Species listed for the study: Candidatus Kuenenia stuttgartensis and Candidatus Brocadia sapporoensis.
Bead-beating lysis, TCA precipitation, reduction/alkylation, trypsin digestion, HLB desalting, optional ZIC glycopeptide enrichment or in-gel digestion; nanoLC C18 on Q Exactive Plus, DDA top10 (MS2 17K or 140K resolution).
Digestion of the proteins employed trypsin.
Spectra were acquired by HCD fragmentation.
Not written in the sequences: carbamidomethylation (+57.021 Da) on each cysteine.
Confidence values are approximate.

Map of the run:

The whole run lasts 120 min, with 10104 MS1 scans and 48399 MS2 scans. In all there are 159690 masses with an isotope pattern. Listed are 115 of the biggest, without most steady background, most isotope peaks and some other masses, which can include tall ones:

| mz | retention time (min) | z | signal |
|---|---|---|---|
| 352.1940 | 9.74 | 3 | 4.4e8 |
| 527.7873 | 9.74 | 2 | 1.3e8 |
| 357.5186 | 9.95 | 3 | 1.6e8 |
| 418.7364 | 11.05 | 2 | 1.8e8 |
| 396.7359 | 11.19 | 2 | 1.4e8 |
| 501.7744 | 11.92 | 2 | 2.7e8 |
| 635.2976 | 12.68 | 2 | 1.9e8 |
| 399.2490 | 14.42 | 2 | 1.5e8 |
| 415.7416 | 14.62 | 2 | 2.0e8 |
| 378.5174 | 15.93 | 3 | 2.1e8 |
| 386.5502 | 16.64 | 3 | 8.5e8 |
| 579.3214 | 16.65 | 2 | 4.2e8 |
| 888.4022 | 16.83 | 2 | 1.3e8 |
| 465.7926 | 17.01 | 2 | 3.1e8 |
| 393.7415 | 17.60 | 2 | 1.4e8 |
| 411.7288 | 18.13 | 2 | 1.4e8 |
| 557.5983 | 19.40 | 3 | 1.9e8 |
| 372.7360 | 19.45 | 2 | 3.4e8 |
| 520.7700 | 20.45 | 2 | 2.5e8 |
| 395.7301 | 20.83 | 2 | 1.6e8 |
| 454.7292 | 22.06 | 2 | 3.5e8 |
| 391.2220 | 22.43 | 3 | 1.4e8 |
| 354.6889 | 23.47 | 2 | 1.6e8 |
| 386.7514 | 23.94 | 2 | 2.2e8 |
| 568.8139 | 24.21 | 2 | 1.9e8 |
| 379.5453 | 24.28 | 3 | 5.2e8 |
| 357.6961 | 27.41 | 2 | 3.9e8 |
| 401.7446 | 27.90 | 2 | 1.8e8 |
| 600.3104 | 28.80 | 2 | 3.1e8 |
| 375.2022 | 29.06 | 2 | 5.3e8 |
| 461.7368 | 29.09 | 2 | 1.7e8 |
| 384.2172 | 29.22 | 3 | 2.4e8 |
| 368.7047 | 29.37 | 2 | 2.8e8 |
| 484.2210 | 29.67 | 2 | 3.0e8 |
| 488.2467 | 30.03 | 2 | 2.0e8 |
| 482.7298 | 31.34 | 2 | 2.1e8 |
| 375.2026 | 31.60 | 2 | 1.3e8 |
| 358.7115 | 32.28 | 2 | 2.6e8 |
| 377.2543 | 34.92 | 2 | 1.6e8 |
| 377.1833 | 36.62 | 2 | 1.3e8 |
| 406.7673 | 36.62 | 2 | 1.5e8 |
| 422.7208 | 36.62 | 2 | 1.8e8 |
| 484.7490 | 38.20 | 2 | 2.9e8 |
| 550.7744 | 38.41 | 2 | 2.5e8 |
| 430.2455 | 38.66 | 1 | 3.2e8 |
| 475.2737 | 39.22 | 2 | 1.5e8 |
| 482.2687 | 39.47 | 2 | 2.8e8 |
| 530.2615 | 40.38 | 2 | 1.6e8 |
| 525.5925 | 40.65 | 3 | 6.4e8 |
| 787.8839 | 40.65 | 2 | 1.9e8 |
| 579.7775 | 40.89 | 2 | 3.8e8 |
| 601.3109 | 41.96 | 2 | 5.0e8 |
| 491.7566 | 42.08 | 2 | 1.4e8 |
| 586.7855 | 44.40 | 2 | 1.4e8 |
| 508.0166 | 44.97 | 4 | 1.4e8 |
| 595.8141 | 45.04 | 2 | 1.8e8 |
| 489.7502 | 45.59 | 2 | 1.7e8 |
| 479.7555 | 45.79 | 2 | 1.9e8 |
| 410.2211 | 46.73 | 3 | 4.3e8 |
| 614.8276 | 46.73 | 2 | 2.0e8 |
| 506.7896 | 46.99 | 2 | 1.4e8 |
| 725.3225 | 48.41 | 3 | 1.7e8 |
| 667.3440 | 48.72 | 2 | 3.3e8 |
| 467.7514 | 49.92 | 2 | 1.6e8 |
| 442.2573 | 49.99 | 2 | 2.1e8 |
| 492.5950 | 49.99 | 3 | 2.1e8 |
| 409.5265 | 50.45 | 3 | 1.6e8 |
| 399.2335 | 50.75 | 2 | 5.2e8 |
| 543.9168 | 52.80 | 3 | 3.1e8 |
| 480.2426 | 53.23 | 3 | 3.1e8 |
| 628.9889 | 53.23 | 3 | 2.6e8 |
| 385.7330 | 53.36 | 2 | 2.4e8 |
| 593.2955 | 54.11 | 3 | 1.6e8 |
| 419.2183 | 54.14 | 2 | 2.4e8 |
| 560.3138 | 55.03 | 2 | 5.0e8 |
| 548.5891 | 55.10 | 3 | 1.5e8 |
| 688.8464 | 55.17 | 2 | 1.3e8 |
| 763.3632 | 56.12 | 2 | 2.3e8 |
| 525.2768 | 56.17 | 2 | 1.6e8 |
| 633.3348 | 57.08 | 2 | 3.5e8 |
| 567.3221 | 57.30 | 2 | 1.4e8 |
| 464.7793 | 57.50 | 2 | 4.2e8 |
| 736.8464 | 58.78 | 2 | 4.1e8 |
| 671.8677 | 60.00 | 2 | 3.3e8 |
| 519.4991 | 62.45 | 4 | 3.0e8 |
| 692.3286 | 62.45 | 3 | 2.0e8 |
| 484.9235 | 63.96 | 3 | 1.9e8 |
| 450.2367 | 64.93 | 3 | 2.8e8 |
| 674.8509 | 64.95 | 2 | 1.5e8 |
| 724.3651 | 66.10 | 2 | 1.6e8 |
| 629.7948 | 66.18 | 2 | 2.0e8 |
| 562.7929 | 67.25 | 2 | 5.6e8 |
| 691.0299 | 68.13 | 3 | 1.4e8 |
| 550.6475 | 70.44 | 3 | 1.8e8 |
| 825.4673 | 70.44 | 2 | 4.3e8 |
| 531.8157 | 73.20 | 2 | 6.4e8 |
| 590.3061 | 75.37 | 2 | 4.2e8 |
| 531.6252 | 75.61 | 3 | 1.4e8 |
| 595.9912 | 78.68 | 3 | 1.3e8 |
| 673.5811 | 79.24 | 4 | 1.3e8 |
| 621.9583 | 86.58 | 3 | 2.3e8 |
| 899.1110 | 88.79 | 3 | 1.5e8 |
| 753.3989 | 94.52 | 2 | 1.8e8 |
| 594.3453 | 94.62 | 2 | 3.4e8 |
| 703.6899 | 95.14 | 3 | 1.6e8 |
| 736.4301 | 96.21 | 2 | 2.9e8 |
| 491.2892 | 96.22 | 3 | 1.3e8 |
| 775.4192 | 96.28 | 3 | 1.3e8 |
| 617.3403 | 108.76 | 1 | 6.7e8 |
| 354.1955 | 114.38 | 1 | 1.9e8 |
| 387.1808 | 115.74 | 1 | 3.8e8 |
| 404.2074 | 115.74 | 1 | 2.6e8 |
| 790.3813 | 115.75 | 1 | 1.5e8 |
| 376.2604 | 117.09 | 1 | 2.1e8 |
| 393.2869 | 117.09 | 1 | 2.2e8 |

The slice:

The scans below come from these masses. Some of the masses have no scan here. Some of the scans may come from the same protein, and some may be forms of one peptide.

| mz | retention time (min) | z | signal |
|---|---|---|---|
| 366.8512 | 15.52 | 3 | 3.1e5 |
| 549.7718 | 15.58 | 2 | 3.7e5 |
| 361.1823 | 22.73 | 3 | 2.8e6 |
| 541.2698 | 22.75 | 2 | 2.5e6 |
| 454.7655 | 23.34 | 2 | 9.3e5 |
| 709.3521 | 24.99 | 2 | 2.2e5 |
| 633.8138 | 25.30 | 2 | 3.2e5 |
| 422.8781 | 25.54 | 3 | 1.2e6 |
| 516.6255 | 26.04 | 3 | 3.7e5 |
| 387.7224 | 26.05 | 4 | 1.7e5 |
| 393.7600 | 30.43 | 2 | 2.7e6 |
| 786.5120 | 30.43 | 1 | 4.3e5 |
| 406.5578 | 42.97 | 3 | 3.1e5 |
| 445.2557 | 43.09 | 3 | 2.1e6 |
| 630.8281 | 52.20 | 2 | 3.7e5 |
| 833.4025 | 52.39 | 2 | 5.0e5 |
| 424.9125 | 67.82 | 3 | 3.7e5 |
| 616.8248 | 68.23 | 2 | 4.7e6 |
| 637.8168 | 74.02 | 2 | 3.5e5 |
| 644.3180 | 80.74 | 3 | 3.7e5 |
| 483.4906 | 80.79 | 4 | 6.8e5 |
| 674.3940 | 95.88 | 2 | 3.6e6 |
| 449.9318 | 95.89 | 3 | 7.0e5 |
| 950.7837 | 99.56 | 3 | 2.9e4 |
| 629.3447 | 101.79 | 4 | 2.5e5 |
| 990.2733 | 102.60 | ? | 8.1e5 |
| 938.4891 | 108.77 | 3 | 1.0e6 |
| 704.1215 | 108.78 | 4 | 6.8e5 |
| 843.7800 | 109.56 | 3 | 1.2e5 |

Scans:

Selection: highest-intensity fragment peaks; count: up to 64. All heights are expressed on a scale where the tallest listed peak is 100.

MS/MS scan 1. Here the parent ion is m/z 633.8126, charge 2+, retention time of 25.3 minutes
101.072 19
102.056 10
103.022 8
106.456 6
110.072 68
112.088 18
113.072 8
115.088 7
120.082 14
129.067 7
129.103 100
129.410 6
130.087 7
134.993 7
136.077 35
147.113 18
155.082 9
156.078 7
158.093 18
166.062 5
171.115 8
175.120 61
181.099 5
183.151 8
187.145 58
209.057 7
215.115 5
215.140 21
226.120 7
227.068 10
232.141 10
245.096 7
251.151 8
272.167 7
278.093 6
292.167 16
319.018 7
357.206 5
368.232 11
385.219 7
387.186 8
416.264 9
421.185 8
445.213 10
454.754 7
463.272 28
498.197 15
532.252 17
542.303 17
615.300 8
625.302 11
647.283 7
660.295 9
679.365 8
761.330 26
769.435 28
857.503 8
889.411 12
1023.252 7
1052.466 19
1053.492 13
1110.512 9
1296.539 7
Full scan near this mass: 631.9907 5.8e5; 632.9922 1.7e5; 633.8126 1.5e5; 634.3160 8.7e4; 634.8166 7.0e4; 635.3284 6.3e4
Potential peptides:
1. TLYKNDMPER | 99%
Source protein: Formylmethanofuran dehydrogenase subunit E domain-containing protein (kustc1129, Q1PXB3, Kuenenia stuttgartiensis)
Peak labels: 175.12 y1, 187.15 a2, 136.08 immonium Y, 761.33 y6, 215.14 b2, 1052.47 y8, 158.09 y1-NH3, 112.09 immonium R-NH3, 532.25 y4, 889.41 y7, 625.30 precursor-NH3^2+, 102.06 immonium E, 445.21 y7^2+, 647.28 y5

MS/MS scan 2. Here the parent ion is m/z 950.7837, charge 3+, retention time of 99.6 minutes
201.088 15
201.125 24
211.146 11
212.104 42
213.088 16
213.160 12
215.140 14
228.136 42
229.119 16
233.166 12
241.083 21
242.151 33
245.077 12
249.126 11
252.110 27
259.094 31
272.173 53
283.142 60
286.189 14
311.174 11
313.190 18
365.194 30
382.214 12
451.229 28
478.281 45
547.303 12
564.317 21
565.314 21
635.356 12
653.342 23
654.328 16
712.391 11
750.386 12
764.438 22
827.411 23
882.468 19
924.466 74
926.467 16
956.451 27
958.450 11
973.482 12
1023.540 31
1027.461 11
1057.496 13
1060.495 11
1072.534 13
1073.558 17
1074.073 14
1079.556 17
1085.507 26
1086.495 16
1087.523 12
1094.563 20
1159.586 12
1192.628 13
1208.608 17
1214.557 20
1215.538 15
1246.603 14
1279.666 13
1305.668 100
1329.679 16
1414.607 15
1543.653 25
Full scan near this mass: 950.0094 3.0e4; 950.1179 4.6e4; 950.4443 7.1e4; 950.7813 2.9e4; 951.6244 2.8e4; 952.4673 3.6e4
Potential peptides:
1. HNLLSFDEEEEAEPNAVCTVIFER picked at isotope +2 | 99%
Source protein: Formylmethanofuran dehydrogenase subunit E domain-containing protein (kustc1129, Q1PXB3, Kuenenia stuttgartiensis)
Peak labels: 1305.67 y11, 924.47 y7, 283.14 internal PNA, 478.28 b4, 212.10 internal PN, 228.14 internal NL, 259.09 internal EE, 1023.54 y8, 365.19 b3, 451.23 y3, 252.11 b2, 956.45 b8, 1085.51 b9, 1543.65 b13, 201.13 internal LS, 827.41 b7, 653.34 y11^2+, 764.44 y6, 241.08 internal EE-H2O, 565.31 b5, 564.32 y4, 1094.56 y9, 1208.61 y10, 201.09 internal EA, 1414.61 b12, 1057.50 a9, 213.16 internal VI, 547.30 b5-H2O, 245.08 internal DE, 712.39 b6

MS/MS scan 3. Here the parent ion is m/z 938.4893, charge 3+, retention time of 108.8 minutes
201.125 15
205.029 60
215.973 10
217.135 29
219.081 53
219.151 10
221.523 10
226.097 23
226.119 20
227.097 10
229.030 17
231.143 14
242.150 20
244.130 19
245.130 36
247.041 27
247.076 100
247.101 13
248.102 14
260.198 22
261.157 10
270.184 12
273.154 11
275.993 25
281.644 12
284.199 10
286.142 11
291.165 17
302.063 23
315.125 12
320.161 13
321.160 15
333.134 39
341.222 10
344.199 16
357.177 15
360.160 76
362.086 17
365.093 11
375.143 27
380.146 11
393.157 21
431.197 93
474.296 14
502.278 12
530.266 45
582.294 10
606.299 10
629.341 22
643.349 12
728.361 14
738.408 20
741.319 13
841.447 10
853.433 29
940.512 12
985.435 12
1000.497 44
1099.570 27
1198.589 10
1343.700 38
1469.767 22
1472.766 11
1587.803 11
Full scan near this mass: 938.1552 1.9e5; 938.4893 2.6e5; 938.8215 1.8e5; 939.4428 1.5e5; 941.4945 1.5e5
Potential peptides:
1. DMLAVVLGAIDKNEPFVFDYTDVIK picked at isotope +1 | 90%
2. DMLAVVLGAIDKN(deam)EPFVFDYTDVIK | 5%
Source protein: Formylmethanofuran dehydrogenase subunit E domain-containing protein (kustc1129, Q1PXB3, Kuenenia stuttgartiensis)
Peak labels, assuming the first: 247.08 b2, 431.20 b4, 360.16 b3, 219.08 a2, 530.27 b5, 1000.50 y8, 1343.70 y11, 245.13 internal PF, 217.14 internal PF-CO, 853.43 y7, 1099.57 y9, 629.34 b6, 1469.77 b14, 260.20 y2, 738.41 y6, 242.15 internal LGA, 244.13 internal DK, 344.20 internal PFV, 357.18 internal GAID, 728.36 y12-NH3^2+, 474.30 y4, 270.18 internal AVV, 380.15 internal DYT, 284.20 internal LAV, 606.30 internal PFVFD, 341.22 internal VLGA

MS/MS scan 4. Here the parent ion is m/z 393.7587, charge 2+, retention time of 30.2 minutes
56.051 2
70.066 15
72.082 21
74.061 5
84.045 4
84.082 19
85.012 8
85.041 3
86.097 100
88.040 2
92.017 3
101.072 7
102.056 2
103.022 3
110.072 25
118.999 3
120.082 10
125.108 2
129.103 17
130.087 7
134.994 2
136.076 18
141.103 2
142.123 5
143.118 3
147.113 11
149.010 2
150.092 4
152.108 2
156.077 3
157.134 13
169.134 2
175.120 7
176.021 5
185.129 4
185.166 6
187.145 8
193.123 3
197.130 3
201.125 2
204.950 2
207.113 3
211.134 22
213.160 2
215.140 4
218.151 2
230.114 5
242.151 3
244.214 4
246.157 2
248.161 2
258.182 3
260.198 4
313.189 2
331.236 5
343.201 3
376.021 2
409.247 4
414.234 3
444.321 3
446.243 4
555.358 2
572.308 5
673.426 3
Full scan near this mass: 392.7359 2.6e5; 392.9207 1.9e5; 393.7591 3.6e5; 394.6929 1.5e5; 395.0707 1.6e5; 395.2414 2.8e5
Potential peptides:
1. LTQLALK | 99%
Source protein: Formylmethanofuran dehydrogenase subunit E domain-containing protein (kustc1129, Q1PXB3, Kuenenia stuttgartiensis)
Peak labels: 86.10 immonium L/I, 84.08 immonium K-NH3, 129.10 y1-H2O, 147.11 y1, 187.15 a2, 130.09 y1-NH3, 101.07 immonium Q, 74.06 immonium T, 331.24 y3, 260.20 y2, 84.05 immonium Q-NH3, 215.14 b2, 343.20 b3, 673.43 y6, 444.32 y4, 414.23 internal TQLA, 197.13 b2-H2O, 313.19 internal QLA, 555.36 y5-NH3

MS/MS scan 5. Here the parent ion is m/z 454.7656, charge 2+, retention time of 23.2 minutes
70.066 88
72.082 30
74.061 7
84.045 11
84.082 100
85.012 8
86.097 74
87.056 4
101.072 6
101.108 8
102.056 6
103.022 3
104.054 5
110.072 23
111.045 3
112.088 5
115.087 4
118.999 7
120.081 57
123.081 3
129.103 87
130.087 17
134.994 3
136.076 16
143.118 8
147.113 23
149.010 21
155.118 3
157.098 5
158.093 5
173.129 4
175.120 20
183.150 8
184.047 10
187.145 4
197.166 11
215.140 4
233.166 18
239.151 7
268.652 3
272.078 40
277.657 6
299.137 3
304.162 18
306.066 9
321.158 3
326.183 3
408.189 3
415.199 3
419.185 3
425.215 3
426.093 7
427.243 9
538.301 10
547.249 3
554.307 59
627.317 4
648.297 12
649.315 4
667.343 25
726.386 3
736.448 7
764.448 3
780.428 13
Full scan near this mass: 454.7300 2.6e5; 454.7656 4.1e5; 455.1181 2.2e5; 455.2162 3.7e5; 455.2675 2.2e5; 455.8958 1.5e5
Potential peptides:
1. KIEISYR | 99%
Source protein: Formylmethanofuran dehydrogenase subunit E domain-containing protein (kustc1129, Q1PXB3, Kuenenia stuttgartiensis)
Peak labels: 84.08 immonium K-NH3, 86.10 immonium L/I, 667.34 y5, 175.12 y1, 136.08 immonium Y, 780.43 y6, 84.05 immonium E-H2O, 538.30 y4, 101.11 a1, 102.06 immonium E, 158.09 y1-NH3, 112.09 immonium R-NH3, 425.22 y3, 408.19 y3-NH3, 321.16 y2-NH3

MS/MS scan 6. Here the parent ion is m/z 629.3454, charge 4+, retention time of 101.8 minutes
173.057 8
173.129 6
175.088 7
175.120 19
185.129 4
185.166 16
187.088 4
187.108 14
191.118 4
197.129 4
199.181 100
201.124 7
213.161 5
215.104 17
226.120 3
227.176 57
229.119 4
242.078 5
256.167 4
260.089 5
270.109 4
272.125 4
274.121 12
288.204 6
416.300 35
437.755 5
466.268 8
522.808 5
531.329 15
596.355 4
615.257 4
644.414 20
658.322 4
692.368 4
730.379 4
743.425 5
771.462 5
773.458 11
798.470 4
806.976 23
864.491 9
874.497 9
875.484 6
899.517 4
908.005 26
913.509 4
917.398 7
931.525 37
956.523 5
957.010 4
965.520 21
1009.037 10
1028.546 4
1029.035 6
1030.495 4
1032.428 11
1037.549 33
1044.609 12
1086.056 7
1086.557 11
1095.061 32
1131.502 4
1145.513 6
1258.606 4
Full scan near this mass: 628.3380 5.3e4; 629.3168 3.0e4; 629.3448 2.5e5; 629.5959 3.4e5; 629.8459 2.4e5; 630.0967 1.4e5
Potential peptides:
1. LLVDGSDSDALRDILGTEIDKIR | 99%
Source protein: Flagellar motor rotation protein MotA (motA, Q1Q4Q9, Kuenenia stuttgartiensis)
Peak labels: 199.18 a2, 227.18 b2, 931.53 y8, 416.30 y3, 1037.55 y19^2+, 1095.06 y20^2+, 908.01 y16^2+, 806.98 y14^2+, 965.52 y17^2+, 644.41 y5, 175.12 y1, 215.10 internal VD, 185.17 internal LV-CO, 531.33 y4, 187.11 internal VD-CO, 1044.61 y9, 1086.56 y20-NH3^2+, 773.46 y6, 1009.04 y18^2+, 874.50 y7, 864.49 y15^2+, 173.06 internal DG, 466.27 y8^2+, 201.12 internal DI-CO, 1086.06 y20-H2O^2+, 288.20 y2, 1029.04 y19-NH3^2+, 242.08 internal DGS-H2O, 213.16 internal LV, 260.09 internal DGS, 771.46 y13^2+, 437.76 y7^2+, 956.52 y17-H2O^2+, 522.81 y9^2+, 229.12 internal DI, 272.13 internal VDG, 957.01 y17-NH3^2+, 185.13 internal AL, 1028.55 y19-H2O^2+, 730.38 y20^3+, 913.51 y8-H2O, 798.47 y14-NH3^2+

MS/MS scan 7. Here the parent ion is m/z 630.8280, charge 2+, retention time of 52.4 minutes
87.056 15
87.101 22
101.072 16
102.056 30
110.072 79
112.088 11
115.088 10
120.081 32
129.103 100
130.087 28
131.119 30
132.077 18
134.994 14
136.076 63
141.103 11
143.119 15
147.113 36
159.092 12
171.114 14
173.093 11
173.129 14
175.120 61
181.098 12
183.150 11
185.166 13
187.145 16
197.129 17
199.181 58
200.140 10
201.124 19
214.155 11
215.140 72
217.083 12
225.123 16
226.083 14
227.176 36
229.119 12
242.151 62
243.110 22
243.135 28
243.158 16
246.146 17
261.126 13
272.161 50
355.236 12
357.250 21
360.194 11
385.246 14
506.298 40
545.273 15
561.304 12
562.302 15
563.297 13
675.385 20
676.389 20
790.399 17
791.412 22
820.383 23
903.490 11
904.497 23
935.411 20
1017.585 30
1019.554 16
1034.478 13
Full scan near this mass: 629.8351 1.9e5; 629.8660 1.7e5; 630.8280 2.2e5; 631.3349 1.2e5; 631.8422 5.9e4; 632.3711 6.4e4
Potential peptides:
1. LLVDGSDSDALR | 85%
Source protein: Flagellar motor rotation protein MotA (motA, Q1Q4Q9, Kuenenia stuttgartiensis)
Peak labels: 175.12 y1, 199.18 a2, 227.18 b2, 820.38 y8, 935.41 y9, 1034.48 y10, 561.30 y5, 112.09 immonium R-NH3

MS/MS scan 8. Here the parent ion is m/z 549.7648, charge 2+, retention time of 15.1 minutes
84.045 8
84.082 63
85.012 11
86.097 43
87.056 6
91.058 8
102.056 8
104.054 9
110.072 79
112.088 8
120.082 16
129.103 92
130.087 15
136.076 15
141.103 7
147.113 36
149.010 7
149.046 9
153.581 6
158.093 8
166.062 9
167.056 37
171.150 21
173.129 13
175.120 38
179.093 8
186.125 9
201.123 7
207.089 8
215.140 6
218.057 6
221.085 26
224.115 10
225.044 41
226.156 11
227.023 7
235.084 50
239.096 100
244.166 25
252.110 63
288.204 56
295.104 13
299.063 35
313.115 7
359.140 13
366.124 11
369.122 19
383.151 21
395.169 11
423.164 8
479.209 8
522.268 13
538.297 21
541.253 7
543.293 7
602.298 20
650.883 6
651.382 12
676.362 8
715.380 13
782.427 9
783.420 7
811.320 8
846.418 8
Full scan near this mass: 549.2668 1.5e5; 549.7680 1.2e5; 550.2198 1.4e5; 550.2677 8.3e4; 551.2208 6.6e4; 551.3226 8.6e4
Potential peptides:
1. NHMLPM(ox)NPK picked at isotope +1 | 90%
Source protein: Formylmethanofuran dehydrogenase subunit E domain-containing protein (kustc1129, Q1PXB3, Kuenenia stuttgartiensis)
Peak labels: 129.10 y1-H2O, 110.07 immonium H, 84.08 immonium K-NH3, 252.11 b2, 235.08 b2-NH3, 86.10 immonium L/I, 147.11 y1, 244.17 y2, 538.30 y5-CH4SO, 383.15 b3, 602.30 y5, 130.09 y1-NH3, 359.14 internal PM(ox)N, 715.38 y6, 651.38 y6-CH4SO, 226.16 y2-H2O, 366.12 b3-NH3, 224.12 a2, 104.05 immonium M, 782.43 y7-CH4SO, 846.42 y7, 479.21 b4-NH3, 87.06 a1

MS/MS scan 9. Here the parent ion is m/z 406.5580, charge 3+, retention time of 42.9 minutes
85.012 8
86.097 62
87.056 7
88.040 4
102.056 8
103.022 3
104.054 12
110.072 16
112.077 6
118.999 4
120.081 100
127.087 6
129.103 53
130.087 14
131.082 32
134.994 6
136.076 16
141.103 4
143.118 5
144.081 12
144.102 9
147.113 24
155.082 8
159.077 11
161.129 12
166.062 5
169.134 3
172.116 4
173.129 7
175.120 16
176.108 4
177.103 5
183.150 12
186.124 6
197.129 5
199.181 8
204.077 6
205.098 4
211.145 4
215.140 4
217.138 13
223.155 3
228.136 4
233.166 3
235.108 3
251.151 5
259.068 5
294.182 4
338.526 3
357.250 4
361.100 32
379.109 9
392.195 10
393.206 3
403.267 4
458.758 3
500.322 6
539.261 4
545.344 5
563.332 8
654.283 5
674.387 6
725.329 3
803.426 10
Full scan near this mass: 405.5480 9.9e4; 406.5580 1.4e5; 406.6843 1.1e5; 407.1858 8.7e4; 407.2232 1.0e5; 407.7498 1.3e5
Potential peptides:
1. FGPIEEEIKR | 99%
Source protein: Flagellar motor rotation protein MotA (motA, Q1Q4Q9, Kuenenia stuttgartiensis)
Peak labels: 120.08 immonium F, 86.10 immonium L/I, 175.12 y1, 803.43 y6, 102.06 immonium E, 674.39 y5, 545.34 y4, 177.10 a2, 205.10 b2, 458.76 y7^2+, 338.53 y8^3+

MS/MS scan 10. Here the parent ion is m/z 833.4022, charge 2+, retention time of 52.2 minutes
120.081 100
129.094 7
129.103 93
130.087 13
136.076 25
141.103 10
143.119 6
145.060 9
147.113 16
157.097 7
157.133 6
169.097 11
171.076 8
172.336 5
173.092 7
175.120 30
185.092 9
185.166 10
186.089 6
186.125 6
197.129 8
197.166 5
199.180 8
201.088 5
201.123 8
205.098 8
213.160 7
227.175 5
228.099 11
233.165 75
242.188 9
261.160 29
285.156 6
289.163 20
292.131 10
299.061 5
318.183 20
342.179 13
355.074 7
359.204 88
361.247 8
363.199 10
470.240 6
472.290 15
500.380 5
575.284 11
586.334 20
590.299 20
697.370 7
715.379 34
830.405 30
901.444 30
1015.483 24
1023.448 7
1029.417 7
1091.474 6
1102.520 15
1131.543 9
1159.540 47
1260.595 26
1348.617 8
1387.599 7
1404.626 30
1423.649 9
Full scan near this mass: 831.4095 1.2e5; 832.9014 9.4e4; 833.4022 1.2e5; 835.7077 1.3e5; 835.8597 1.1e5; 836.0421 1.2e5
Potential peptides:
1. LFGSTGSNADENLPSR picked at isotope +1 | 99%
Source protein: CRISPR system Cms endoribonuclease Csm3 (csm, Q1Q3H6, Kuenenia stuttgartiensis)
Peak labels: 120.08 immonium F, 359.20 y3, 233.17 a2, 1159.54 y11, 715.38 y6, 175.12 y1, 901.44 y8, 830.41 y7, 261.16 b2, 1260.60 y12, 1015.48 y9, 586.33 y5, 318.18 b3, 1102.52 y10, 472.29 y4, 342.18 y3-NH3, 292.13 internal FGS, 185.09 internal PS, 145.06 internal GS, 205.10 internal FG, 697.37 y6-H2O, 157.10 internal PS-CO, 186.09 internal NA

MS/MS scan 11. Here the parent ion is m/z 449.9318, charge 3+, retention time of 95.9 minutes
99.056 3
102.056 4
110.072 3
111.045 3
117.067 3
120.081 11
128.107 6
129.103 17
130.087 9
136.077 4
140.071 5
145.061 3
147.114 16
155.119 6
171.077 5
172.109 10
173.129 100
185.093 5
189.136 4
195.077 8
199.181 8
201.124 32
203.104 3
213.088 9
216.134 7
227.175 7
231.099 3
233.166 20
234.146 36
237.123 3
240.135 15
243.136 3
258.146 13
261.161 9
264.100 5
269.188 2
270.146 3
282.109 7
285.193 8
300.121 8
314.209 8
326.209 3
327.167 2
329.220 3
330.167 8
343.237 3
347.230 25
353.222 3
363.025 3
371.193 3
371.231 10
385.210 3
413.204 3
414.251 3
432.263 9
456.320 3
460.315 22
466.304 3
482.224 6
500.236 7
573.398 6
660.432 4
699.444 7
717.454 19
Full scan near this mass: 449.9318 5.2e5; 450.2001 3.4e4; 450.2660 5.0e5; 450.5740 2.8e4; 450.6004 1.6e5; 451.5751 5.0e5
Potential peptides:
1. LETLSSKELLSK | 90%
Source protein: Flagellar motor rotation protein MotA (motA, Q1Q4Q9, Kuenenia stuttgartiensis)
Peak labels: 234.15 y2, 347.23 y3, 460.32 y4, 717.45 y6, 129.10 y1-H2O, 147.11 y1, 371.23 internal KEL, 130.09 y1-NH3, 314.21 internal LLS, 216.13 y2-H2O, 699.44 y6-H2O, 102.06 immonium E, 243.14 b2, 329.22 y3-H2O, 353.22 internal KEL-H2O

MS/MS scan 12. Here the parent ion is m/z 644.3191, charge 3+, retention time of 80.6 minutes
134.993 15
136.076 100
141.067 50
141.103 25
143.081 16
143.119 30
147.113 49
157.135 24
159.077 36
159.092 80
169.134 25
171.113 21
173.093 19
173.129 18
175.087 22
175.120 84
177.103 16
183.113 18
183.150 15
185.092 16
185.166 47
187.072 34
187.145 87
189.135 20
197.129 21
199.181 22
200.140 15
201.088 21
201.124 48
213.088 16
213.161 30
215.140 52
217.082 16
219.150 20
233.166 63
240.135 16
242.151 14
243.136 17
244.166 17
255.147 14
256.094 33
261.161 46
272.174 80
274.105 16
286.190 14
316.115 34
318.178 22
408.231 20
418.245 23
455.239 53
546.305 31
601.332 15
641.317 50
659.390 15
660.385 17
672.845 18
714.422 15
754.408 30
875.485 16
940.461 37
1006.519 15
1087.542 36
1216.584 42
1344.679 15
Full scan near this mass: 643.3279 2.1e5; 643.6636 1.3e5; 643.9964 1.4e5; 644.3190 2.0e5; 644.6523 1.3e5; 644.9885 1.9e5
Potential peptides:
1. GTDAEIKEFGELWHE(me)R | 80%
2. GTDAEIKEFGELWHER(me) | 10%
Source protein: Formylmethanofuran dehydrogenase subunit E domain-containing protein (kustc1129, Q1PXB3, Kuenenia stuttgartiensis)
Peak labels, assuming the first: 175.12 y1, 159.09 immonium W, 455.24 y3, 141.07 b2-H2O, 641.32 y4, 1216.58 y9, 940.46 y7, 159.08 b2, 1087.54 y8, 316.12 internal DAE, 256.09 b3-H2O, 754.41 y5, 318.18 y2, 672.85 y10^2+, 274.11 b3, 1344.68 y10

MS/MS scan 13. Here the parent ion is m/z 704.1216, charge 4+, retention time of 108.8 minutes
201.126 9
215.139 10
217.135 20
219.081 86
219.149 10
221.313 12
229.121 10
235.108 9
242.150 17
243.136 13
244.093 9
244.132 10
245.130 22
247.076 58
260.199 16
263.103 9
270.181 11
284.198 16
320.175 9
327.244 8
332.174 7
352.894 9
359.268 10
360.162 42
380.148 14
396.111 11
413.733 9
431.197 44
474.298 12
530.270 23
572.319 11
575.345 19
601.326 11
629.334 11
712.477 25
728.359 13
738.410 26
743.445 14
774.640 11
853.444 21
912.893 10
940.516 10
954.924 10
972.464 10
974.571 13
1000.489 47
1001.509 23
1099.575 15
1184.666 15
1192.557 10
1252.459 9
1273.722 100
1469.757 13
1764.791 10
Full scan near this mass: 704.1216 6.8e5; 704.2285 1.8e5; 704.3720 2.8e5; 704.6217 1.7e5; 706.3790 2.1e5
Potential peptides:
1. DMLAVVLGAIDKNEPFVFDYTDVIK picked at isotope +1 | 98%
Source protein: Formylmethanofuran dehydrogenase subunit E domain-containing protein (kustc1129, Q1PXB3, Kuenenia stuttgartiensis)
Peak labels: 219.08 a2, 247.08 b2, 431.20 b4, 360.16 b3, 738.41 y6, 530.27 b5, 245.13 internal PF, 853.44 y7, 217.14 internal PF-CO, 575.35 y5, 242.15 internal LGA, 284.20 internal LAV, 260.20 y2, 1099.58 y9, 380.15 internal DYT, 728.36 y12-NH3^2+, 1469.76 b14, 474.30 y4, 270.18 internal AVV, 629.33 b6, 359.27 y3, 244.13 internal DK, 229.12 internal ID, 263.10 internal FD, 244.09 internal NE, 235.11 internal FD-CO, 201.13 internal ID-CO

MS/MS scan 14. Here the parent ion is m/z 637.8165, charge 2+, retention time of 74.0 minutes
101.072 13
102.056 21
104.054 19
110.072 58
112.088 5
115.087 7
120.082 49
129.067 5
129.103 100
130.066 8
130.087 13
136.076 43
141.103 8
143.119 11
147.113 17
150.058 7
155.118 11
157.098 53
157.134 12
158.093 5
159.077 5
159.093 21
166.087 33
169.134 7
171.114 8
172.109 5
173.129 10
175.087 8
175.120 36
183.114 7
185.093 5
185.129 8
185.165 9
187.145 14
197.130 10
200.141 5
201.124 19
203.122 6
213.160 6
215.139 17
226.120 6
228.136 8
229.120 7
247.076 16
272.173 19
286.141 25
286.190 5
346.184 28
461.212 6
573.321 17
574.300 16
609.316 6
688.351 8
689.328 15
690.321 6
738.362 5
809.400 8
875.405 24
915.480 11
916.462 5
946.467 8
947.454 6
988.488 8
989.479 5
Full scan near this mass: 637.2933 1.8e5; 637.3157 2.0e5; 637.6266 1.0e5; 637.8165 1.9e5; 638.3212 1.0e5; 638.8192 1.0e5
Potential peptides:
1. GVEIWDLDGNR picked at isotope +1 | 90%
Peak labels: 129.10 a2, 157.10 b2, 175.12 y1, 346.18 y3, 286.14 b3, 875.41 y7, 159.09 immonium W, 102.06 immonium E, 574.30 y5, 689.33 y6, 988.49 y8, 461.21 y4, 112.09 immonium R-NH3, 158.09 y1-NH3

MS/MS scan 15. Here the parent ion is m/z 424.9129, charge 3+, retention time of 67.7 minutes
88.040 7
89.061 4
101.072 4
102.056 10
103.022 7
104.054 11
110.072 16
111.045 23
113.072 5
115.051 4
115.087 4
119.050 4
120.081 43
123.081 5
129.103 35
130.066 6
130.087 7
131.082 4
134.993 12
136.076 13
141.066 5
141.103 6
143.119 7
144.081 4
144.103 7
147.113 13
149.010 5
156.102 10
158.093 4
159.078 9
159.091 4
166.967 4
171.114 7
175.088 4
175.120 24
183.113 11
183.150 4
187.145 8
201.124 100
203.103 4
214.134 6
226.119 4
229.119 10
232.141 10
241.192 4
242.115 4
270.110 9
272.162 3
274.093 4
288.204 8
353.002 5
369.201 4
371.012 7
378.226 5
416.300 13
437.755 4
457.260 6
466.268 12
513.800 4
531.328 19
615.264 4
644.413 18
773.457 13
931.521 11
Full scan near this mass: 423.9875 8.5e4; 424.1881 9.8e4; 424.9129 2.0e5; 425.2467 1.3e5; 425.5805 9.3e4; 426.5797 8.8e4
Relative to scan 6, the neutral mass is about 1241.64 Da lighter. Shared peaks include scan 6's y2, y3, y4, y5, y6, y7^2+, y8 and y8^2+.
Potential peptides:
1. DILGTEIDKIR | 99%
Source protein: Flagellar motor rotation protein MotA (motA, Q1Q4Q9, Kuenenia stuttgartiensis)
Peak labels: 201.12 a2, 175.12 y1, 531.33 y4, 644.41 y5, 416.30 y3, 773.46 y6, 466.27 y8^2+, 931.52 y8, 102.06 immonium E, 229.12 b2, 288.20 y2, 88.04 a1, 457.26 y8-H2O^2+, 378.23 y6-H2O^2+, 513.80 y9-H2O^2+, 158.09 y1-NH3, 437.76 y7^2+, 272.16 internal LGT

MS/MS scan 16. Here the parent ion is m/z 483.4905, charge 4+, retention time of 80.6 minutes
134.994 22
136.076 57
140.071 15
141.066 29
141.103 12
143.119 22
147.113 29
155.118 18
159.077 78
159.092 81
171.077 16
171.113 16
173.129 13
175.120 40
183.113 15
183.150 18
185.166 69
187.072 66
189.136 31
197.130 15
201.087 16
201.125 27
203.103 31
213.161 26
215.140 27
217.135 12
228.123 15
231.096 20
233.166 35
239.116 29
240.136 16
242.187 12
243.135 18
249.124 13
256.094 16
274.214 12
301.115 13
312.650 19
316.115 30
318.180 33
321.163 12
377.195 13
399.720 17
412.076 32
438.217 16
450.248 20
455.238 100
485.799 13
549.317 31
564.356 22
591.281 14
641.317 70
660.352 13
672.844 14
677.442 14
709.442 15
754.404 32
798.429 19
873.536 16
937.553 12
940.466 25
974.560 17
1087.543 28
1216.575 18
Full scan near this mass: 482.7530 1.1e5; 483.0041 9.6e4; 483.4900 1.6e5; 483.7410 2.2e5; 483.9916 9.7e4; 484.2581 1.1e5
Potential peptides:
1. GTDAEIKEFGELWHE(me)R | 75%
2. GTDAEIKEFGELWHER(me) | 15%
Source protein: Formylmethanofuran dehydrogenase subunit E domain-containing protein (kustc1129, Q1PXB3, Kuenenia stuttgartiensis)
Peak labels, assuming the first: 455.24 y3, 159.09 immonium W, 159.08 b2, 641.32 y4, 175.12 y1, 318.18 y2, 754.40 y5, 316.12 internal DAE, 141.07 b2-H2O, 1087.54 y8, 940.47 y7, 312.65 y4-NH3^2+, 1216.58 y9, 256.09 b3-H2O, 438.22 y3-NH3, 228.12 y3^2+, 672.84 y10^2+, 321.16 y4^2+

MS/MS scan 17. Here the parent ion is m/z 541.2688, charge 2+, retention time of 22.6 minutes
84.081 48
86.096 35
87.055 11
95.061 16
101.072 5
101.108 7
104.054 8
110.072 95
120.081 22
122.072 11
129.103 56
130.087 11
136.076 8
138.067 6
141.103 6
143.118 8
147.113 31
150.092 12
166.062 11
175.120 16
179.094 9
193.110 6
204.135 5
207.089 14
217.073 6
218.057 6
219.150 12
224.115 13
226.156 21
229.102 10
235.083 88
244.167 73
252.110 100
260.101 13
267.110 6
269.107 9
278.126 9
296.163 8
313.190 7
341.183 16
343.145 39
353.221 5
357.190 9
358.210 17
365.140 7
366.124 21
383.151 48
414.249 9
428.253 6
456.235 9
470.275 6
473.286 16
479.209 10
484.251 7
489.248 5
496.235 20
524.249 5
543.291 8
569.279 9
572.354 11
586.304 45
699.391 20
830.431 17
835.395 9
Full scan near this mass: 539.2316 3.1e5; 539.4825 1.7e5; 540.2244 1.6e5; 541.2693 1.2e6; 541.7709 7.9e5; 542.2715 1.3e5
Potential peptides:
1. NHMLPMNPK | 99%
Source protein: Formylmethanofuran dehydrogenase subunit E domain-containing protein (kustc1129, Q1PXB3, Kuenenia stuttgartiensis)
Peak labels: 252.11 b2, 110.07 immonium H, 235.08 b2-NH3, 244.17 y2, 129.10 y1-H2O, 84.08 immonium K-NH3, 383.15 b3, 586.30 y5, 343.15 internal PMN, 86.10 immonium L/I, 147.11 y1, 366.12 b3-NH3, 226.16 y2-H2O, 699.39 y6, 496.24 b4, 830.43 y7, 358.21 y3, 341.18 y3-NH3, 224.12 a2, 130.09 y1-NH3, 87.06 a1, 479.21 b4-NH3, 229.10 internal PM, 269.11 internal HM, 569.28 y5-NH3, 104.05 immonium M, 484.25 y8^2+, 365.14 b3-H2O, 101.11 immonium K, 489.25 y4

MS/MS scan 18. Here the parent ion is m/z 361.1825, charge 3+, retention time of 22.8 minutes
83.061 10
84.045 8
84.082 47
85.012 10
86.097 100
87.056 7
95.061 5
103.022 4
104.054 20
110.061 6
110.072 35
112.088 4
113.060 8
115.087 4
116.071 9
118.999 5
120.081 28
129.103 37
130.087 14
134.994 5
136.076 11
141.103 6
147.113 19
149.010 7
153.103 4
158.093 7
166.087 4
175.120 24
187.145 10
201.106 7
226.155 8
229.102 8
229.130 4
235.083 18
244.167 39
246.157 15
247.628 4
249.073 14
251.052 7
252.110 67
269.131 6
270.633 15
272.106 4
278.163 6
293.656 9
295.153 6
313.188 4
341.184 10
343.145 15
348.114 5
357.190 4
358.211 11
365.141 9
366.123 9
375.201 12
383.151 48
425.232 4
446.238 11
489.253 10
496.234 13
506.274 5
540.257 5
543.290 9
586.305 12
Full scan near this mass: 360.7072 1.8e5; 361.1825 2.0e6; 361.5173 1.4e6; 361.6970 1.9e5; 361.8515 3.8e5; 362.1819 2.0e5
The same neutral mass as scan 17, at another charge and at about the same time. The peaks in common include scan 17's b2, b3, b4, y1, y2, y3, y4 and y5.
Potential peptides:
1. NHMLPMNPK | 99%
Source protein: Formylmethanofuran dehydrogenase subunit E domain-containing protein (kustc1129, Q1PXB3, Kuenenia stuttgartiensis)
Peak labels: 86.10 immonium L/I, 252.11 b2, 383.15 b3, 84.08 immonium K-NH3, 244.17 y2, 129.10 y1-H2O, 110.07 immonium H, 104.05 immonium M, 147.11 y1, 235.08 b2-NH3, 343.15 internal PMN, 130.09 y1-NH3, 496.23 b4, 586.31 y5, 358.21 y3, 341.18 y3-NH3, 489.25 y4, 366.12 b3-NH3, 365.14 b3-H2O, 293.66 y5^2+, 226.16 y2-H2O, 229.10 internal PM, 201.11 internal PM-CO, 87.06 a1

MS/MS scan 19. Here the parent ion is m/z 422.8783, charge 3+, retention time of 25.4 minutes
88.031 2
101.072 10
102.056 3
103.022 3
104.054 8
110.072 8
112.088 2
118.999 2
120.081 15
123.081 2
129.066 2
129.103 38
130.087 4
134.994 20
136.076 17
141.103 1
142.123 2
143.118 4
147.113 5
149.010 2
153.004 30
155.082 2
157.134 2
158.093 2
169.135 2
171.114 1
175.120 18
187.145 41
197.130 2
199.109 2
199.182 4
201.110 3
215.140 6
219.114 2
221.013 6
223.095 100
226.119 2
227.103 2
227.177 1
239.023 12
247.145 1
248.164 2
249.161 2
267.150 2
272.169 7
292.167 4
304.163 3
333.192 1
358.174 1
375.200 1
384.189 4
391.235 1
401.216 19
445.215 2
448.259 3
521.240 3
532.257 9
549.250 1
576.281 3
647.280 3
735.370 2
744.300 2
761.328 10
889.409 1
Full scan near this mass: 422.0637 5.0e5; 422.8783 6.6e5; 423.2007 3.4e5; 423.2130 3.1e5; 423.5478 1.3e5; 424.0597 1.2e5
Same neutral mass as scan 1, at another charge and at about the same time. The peaks in common include scan 1's b2, y1, y4, y5, y6 and y7^2+.
Potential peptides:
1. TLYKNDMPER | 99%
Source protein: Formylmethanofuran dehydrogenase subunit E domain-containing protein (kustc1129, Q1PXB3, Kuenenia stuttgartiensis)
Peak labels: 187.15 a2, 401.22 y3, 175.12 y1, 136.08 immonium Y, 761.33 y6, 532.26 y4, 104.05 immonium M, 215.14 b2, 384.19 y3-NH3, 521.24 internal YKND, 201.11 y3^2+, 304.16 y2, 647.28 y5, 102.06 immonium E, 445.22 y7^2+, 735.37 b6, 744.30 y6-NH3, 112.09 immonium R-NH3, 158.09 y1-NH3, 197.13 b2-H2O, 358.17 internal KND

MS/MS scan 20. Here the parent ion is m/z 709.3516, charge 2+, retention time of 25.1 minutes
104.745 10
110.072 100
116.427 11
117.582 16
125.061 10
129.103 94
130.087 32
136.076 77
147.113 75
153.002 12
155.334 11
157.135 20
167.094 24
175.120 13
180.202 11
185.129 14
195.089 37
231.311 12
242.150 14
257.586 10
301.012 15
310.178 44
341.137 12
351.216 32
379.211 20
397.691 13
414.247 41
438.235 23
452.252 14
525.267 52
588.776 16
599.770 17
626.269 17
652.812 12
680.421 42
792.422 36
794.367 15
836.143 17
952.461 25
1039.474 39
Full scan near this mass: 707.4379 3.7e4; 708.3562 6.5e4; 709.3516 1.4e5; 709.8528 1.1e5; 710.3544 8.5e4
Potential peptides:
1. LAGHSCPAVSGAYK | 99%
Source protein: Formylmethanofuran dehydrogenase subunit E domain-containing protein (kustc1129, Q1PXB3, Kuenenia stuttgartiensis)
Peak labels: 110.07 immonium H, 129.10 y1-H2O, 136.08 immonium Y, 147.11 y1, 525.27 y5, 310.18 y2, 1039.47 y10, 195.09 internal GH, 792.42 y8, 351.22 a4, 130.09 y1-NH3, 952.46 y9, 167.09 internal GH-CO, 438.24 y4, 157.14 a2, 379.21 b4, 626.27 b6, 588.78 y11^2+, 794.37 b8, 185.13 b2, 242.15 b3, 397.69 b8^2+, 652.81 y13^2+

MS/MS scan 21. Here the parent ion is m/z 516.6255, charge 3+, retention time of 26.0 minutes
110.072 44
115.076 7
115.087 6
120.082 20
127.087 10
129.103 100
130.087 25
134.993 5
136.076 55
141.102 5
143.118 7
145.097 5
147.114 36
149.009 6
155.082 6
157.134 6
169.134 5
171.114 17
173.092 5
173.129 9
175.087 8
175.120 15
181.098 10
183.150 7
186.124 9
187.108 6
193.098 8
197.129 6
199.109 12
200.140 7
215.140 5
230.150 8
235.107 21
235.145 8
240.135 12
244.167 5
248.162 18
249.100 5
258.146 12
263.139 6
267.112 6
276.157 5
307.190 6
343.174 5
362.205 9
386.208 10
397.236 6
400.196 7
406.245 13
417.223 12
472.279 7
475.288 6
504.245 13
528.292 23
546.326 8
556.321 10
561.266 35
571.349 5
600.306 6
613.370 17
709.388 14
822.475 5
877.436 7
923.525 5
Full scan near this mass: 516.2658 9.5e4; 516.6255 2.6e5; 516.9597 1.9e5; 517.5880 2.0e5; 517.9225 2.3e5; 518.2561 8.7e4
Potential peptides:
1. RGEGKPTIYALNTK | 99%
Source protein: Capsule polysaccharide export protein (KsCSTR_38840, Q1PUQ5, Kuenenia stuttgartiensis)
Peak labels: 129.10 y1-H2O, 136.08 immonium Y, 147.11 y1, 130.09 y1-NH3, 528.29 b5, 248.16 y2, 709.39 y6, 362.21 y3, 230.15 y2-H2O, 546.33 y5, 400.20 b4, 475.29 y4, 343.17 b3, 822.48 y7, 923.53 y8, 173.09 y3-NH3^2+

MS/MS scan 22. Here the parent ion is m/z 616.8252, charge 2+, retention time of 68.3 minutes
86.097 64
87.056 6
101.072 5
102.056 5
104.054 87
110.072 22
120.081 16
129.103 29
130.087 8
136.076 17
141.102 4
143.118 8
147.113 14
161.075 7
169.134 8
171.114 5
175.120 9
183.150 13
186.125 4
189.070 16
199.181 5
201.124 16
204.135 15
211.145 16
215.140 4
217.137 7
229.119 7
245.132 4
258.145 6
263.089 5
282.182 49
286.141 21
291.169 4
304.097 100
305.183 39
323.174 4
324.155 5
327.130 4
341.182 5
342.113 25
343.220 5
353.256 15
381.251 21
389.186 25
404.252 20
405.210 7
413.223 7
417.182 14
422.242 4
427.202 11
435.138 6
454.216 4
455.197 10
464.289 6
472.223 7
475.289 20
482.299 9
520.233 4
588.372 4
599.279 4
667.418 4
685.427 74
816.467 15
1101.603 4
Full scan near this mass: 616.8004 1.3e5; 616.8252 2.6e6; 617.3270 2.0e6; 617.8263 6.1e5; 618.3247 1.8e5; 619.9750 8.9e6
Potential peptides:
1. MGDLMPLAVTGK | 99%
Source protein: Formylmethanofuran dehydrogenase subunit E domain-containing protein (kustc1129, Q1PXB3, Kuenenia stuttgartiensis)
Peak labels: 304.10 b3, 104.05 immonium M, 685.43 y7, 86.10 immonium L/I, 282.18 internal PLA, 305.18 y3, 129.10 y1-H2O, 389.19 a4, 381.25 internal PLAV, 286.14 internal GDL, 404.25 y4, 475.29 y5, 189.07 b2, 211.15 internal PL, 201.12 internal VT, 816.47 y8, 204.14 y2, 147.11 y1, 417.18 b4, 183.15 internal PL-CO, 482.30 internal PLAVT, 130.09 y1-NH3, 143.12 internal AV-CO, 229.12 internal DL, 413.22 internal MPLA, 161.08 a2, 217.14 internal LM-CO, 258.15 internal VTG, 343.22 y7^2+, 171.11 internal AV, 245.13 internal LM, 588.37 y6, 186.13 y2-H2O, 1101.60 y11, 667.42 y7-H2O

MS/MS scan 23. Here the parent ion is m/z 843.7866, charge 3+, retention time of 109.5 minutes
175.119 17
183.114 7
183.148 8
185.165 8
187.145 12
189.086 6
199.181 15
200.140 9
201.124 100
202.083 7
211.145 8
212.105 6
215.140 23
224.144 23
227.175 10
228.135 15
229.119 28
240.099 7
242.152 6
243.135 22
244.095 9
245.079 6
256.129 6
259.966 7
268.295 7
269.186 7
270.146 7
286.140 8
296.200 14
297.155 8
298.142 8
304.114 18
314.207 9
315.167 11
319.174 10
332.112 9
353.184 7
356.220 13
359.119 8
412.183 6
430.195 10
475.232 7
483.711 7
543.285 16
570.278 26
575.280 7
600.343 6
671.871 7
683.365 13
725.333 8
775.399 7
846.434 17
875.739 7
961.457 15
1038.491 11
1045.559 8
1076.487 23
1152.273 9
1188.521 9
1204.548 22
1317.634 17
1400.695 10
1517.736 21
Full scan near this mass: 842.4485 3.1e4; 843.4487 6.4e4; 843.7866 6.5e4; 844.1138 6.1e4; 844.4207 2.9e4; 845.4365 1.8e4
Potential peptides:
1. DLSNLLELISLLQDDYLGGHGSR picked at isotope +1 | 90%
Source protein: CRISPR system Cms endoribonuclease Csm3 (csm, Q1Q3H6, Kuenenia stuttgartiensis)
Peak labels: 201.12 a2, 229.12 b2, 570.28 y6, 1076.49 y10, 215.14 internal LE-CO, 243.14 internal LE, 1204.55 y11, 1517.74 y14, 175.12 y1, 846.43 y8, 1317.63 y12, 543.29 b5, 961.46 y9, 228.14 internal NL, 199.18 internal LL-CO, 296.20 internal LIS-H2O, 683.37 y7, 356.22 internal LLE, 315.17 internal LSN, 227.18 internal LL, 430.20 b4, 319.17 y3, 314.21 internal LIS, 244.10 internal QD, 200.14 internal NL-CO, 298.14 b3-H2O, 202.08 internal SN, 242.15 internal LQ, 412.18 b4-H2O

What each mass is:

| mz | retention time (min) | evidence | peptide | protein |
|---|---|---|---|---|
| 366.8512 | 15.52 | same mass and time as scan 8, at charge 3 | NHMLPM(ox)NPK picked at isotope +1 | Formylmethanofuran dehydrogenase subunit E domain-containing protein (Q1PXB3) |
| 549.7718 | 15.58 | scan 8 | NHMLPM(ox)NPK picked at isotope +1 | Formylmethanofuran dehydrogenase subunit E domain-containing protein (Q1PXB3) |
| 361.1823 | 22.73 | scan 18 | NHMLPMNPK | Formylmethanofuran dehydrogenase subunit E domain-containing protein (Q1PXB3) |
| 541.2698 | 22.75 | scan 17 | NHMLPMNPK | Formylmethanofuran dehydrogenase subunit E domain-containing protein (Q1PXB3) |
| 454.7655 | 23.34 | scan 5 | KIEISYR | Formylmethanofuran dehydrogenase subunit E domain-containing protein (Q1PXB3) |
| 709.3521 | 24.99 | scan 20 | LAGHSCPAVSGAYK | Formylmethanofuran dehydrogenase subunit E domain-containing protein (Q1PXB3) |
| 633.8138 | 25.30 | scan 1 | TLYKNDMPER | Formylmethanofuran dehydrogenase subunit E domain-containing protein (Q1PXB3) |
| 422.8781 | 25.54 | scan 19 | TLYKNDMPER | Formylmethanofuran dehydrogenase subunit E domain-containing protein (Q1PXB3) |
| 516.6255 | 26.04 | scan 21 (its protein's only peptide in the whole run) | RGEGKPTIYALNTK | Capsule polysaccharide export protein (Q1PUQ5) (rests on one peptide) |
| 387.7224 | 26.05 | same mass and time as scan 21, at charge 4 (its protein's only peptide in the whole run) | RGEGKPTIYALNTK | Capsule polysaccharide export protein (Q1PUQ5) (rests on one peptide) |
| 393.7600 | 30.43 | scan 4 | LTQLALK | Formylmethanofuran dehydrogenase subunit E domain-containing protein (Q1PXB3) |
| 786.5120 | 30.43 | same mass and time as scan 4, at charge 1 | LTQLALK | Formylmethanofuran dehydrogenase subunit E domain-containing protein (Q1PXB3) |
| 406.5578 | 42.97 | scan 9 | FGPIEEEIKR | motA |
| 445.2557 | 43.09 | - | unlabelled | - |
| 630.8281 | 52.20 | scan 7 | LLVDGSDSDALR | motA |
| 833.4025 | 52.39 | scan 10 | LFGSTGSNADENLPSR picked at isotope +1 | csm |
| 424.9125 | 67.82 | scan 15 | DILGTEIDKIR | motA |
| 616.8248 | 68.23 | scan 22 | MGDLMPLAVTGK | Formylmethanofuran dehydrogenase subunit E domain-containing protein (Q1PXB3) |
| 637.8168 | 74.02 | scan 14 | GVEIWDLDGNR picked at isotope +1 | - |
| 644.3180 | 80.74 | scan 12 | GTDAEIKEFGELWHE(me)R (site uncertain) | Formylmethanofuran dehydrogenase subunit E domain-containing protein (Q1PXB3) |
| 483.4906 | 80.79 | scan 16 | GTDAEIKEFGELWHE(me)R (site uncertain) | Formylmethanofuran dehydrogenase subunit E domain-containing protein (Q1PXB3) |
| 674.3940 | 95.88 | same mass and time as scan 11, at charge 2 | LETLSSKELLSK | motA |
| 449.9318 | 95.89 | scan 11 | LETLSSKELLSK | motA |
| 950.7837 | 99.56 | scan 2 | HNLLSFDEEEEAEPNAVCTVIFER picked at isotope +2 | Formylmethanofuran dehydrogenase subunit E domain-containing protein (Q1PXB3) |
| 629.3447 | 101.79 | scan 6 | LLVDGSDSDALRDILGTEIDKIR | motA |
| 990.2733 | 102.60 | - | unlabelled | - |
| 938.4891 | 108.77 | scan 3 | DMLAVVLGAIDKNEPFVFDYTDVIK picked at isotope +1 | Formylmethanofuran dehydrogenase subunit E domain-containing protein (Q1PXB3) |
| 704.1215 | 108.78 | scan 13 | DMLAVVLGAIDKNEPFVFDYTDVIK picked at isotope +1 | Formylmethanofuran dehydrogenase subunit E domain-containing protein (Q1PXB3) |
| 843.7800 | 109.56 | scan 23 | DLSNLLELISLLQDDYLGGHGSR picked at isotope +1 | csm |

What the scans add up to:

- Scans 1, 2, 3, 4, 5, 8, 12, 13, 16, 17, 18, 19, 20 and 22: 9 peptides of Formylmethanofuran dehydrogenase subunit E domain-containing protein (kustc1129, Q1PXB3, Kuenenia stuttgartiensis). These scans cover residues 28-83, 129-152 and 158-201 of its 220 residues.
- Scans 6, 7, 9, 11 and 15: 5 peptides of Flagellar motor rotation protein MotA (motA, Q1Q4Q9, Kuenenia stuttgartiensis). These scans cover residues 73-82, 116-138 and 209-220 of its 262 residues.
- Scans 10 and 23: 2 peptides of CRISPR system Cms endoribonuclease Csm3 (csm, Q1Q3H6, Kuenenia stuttgartiensis). These scans cover residues 98-113 and 186-208 of its 265 residues.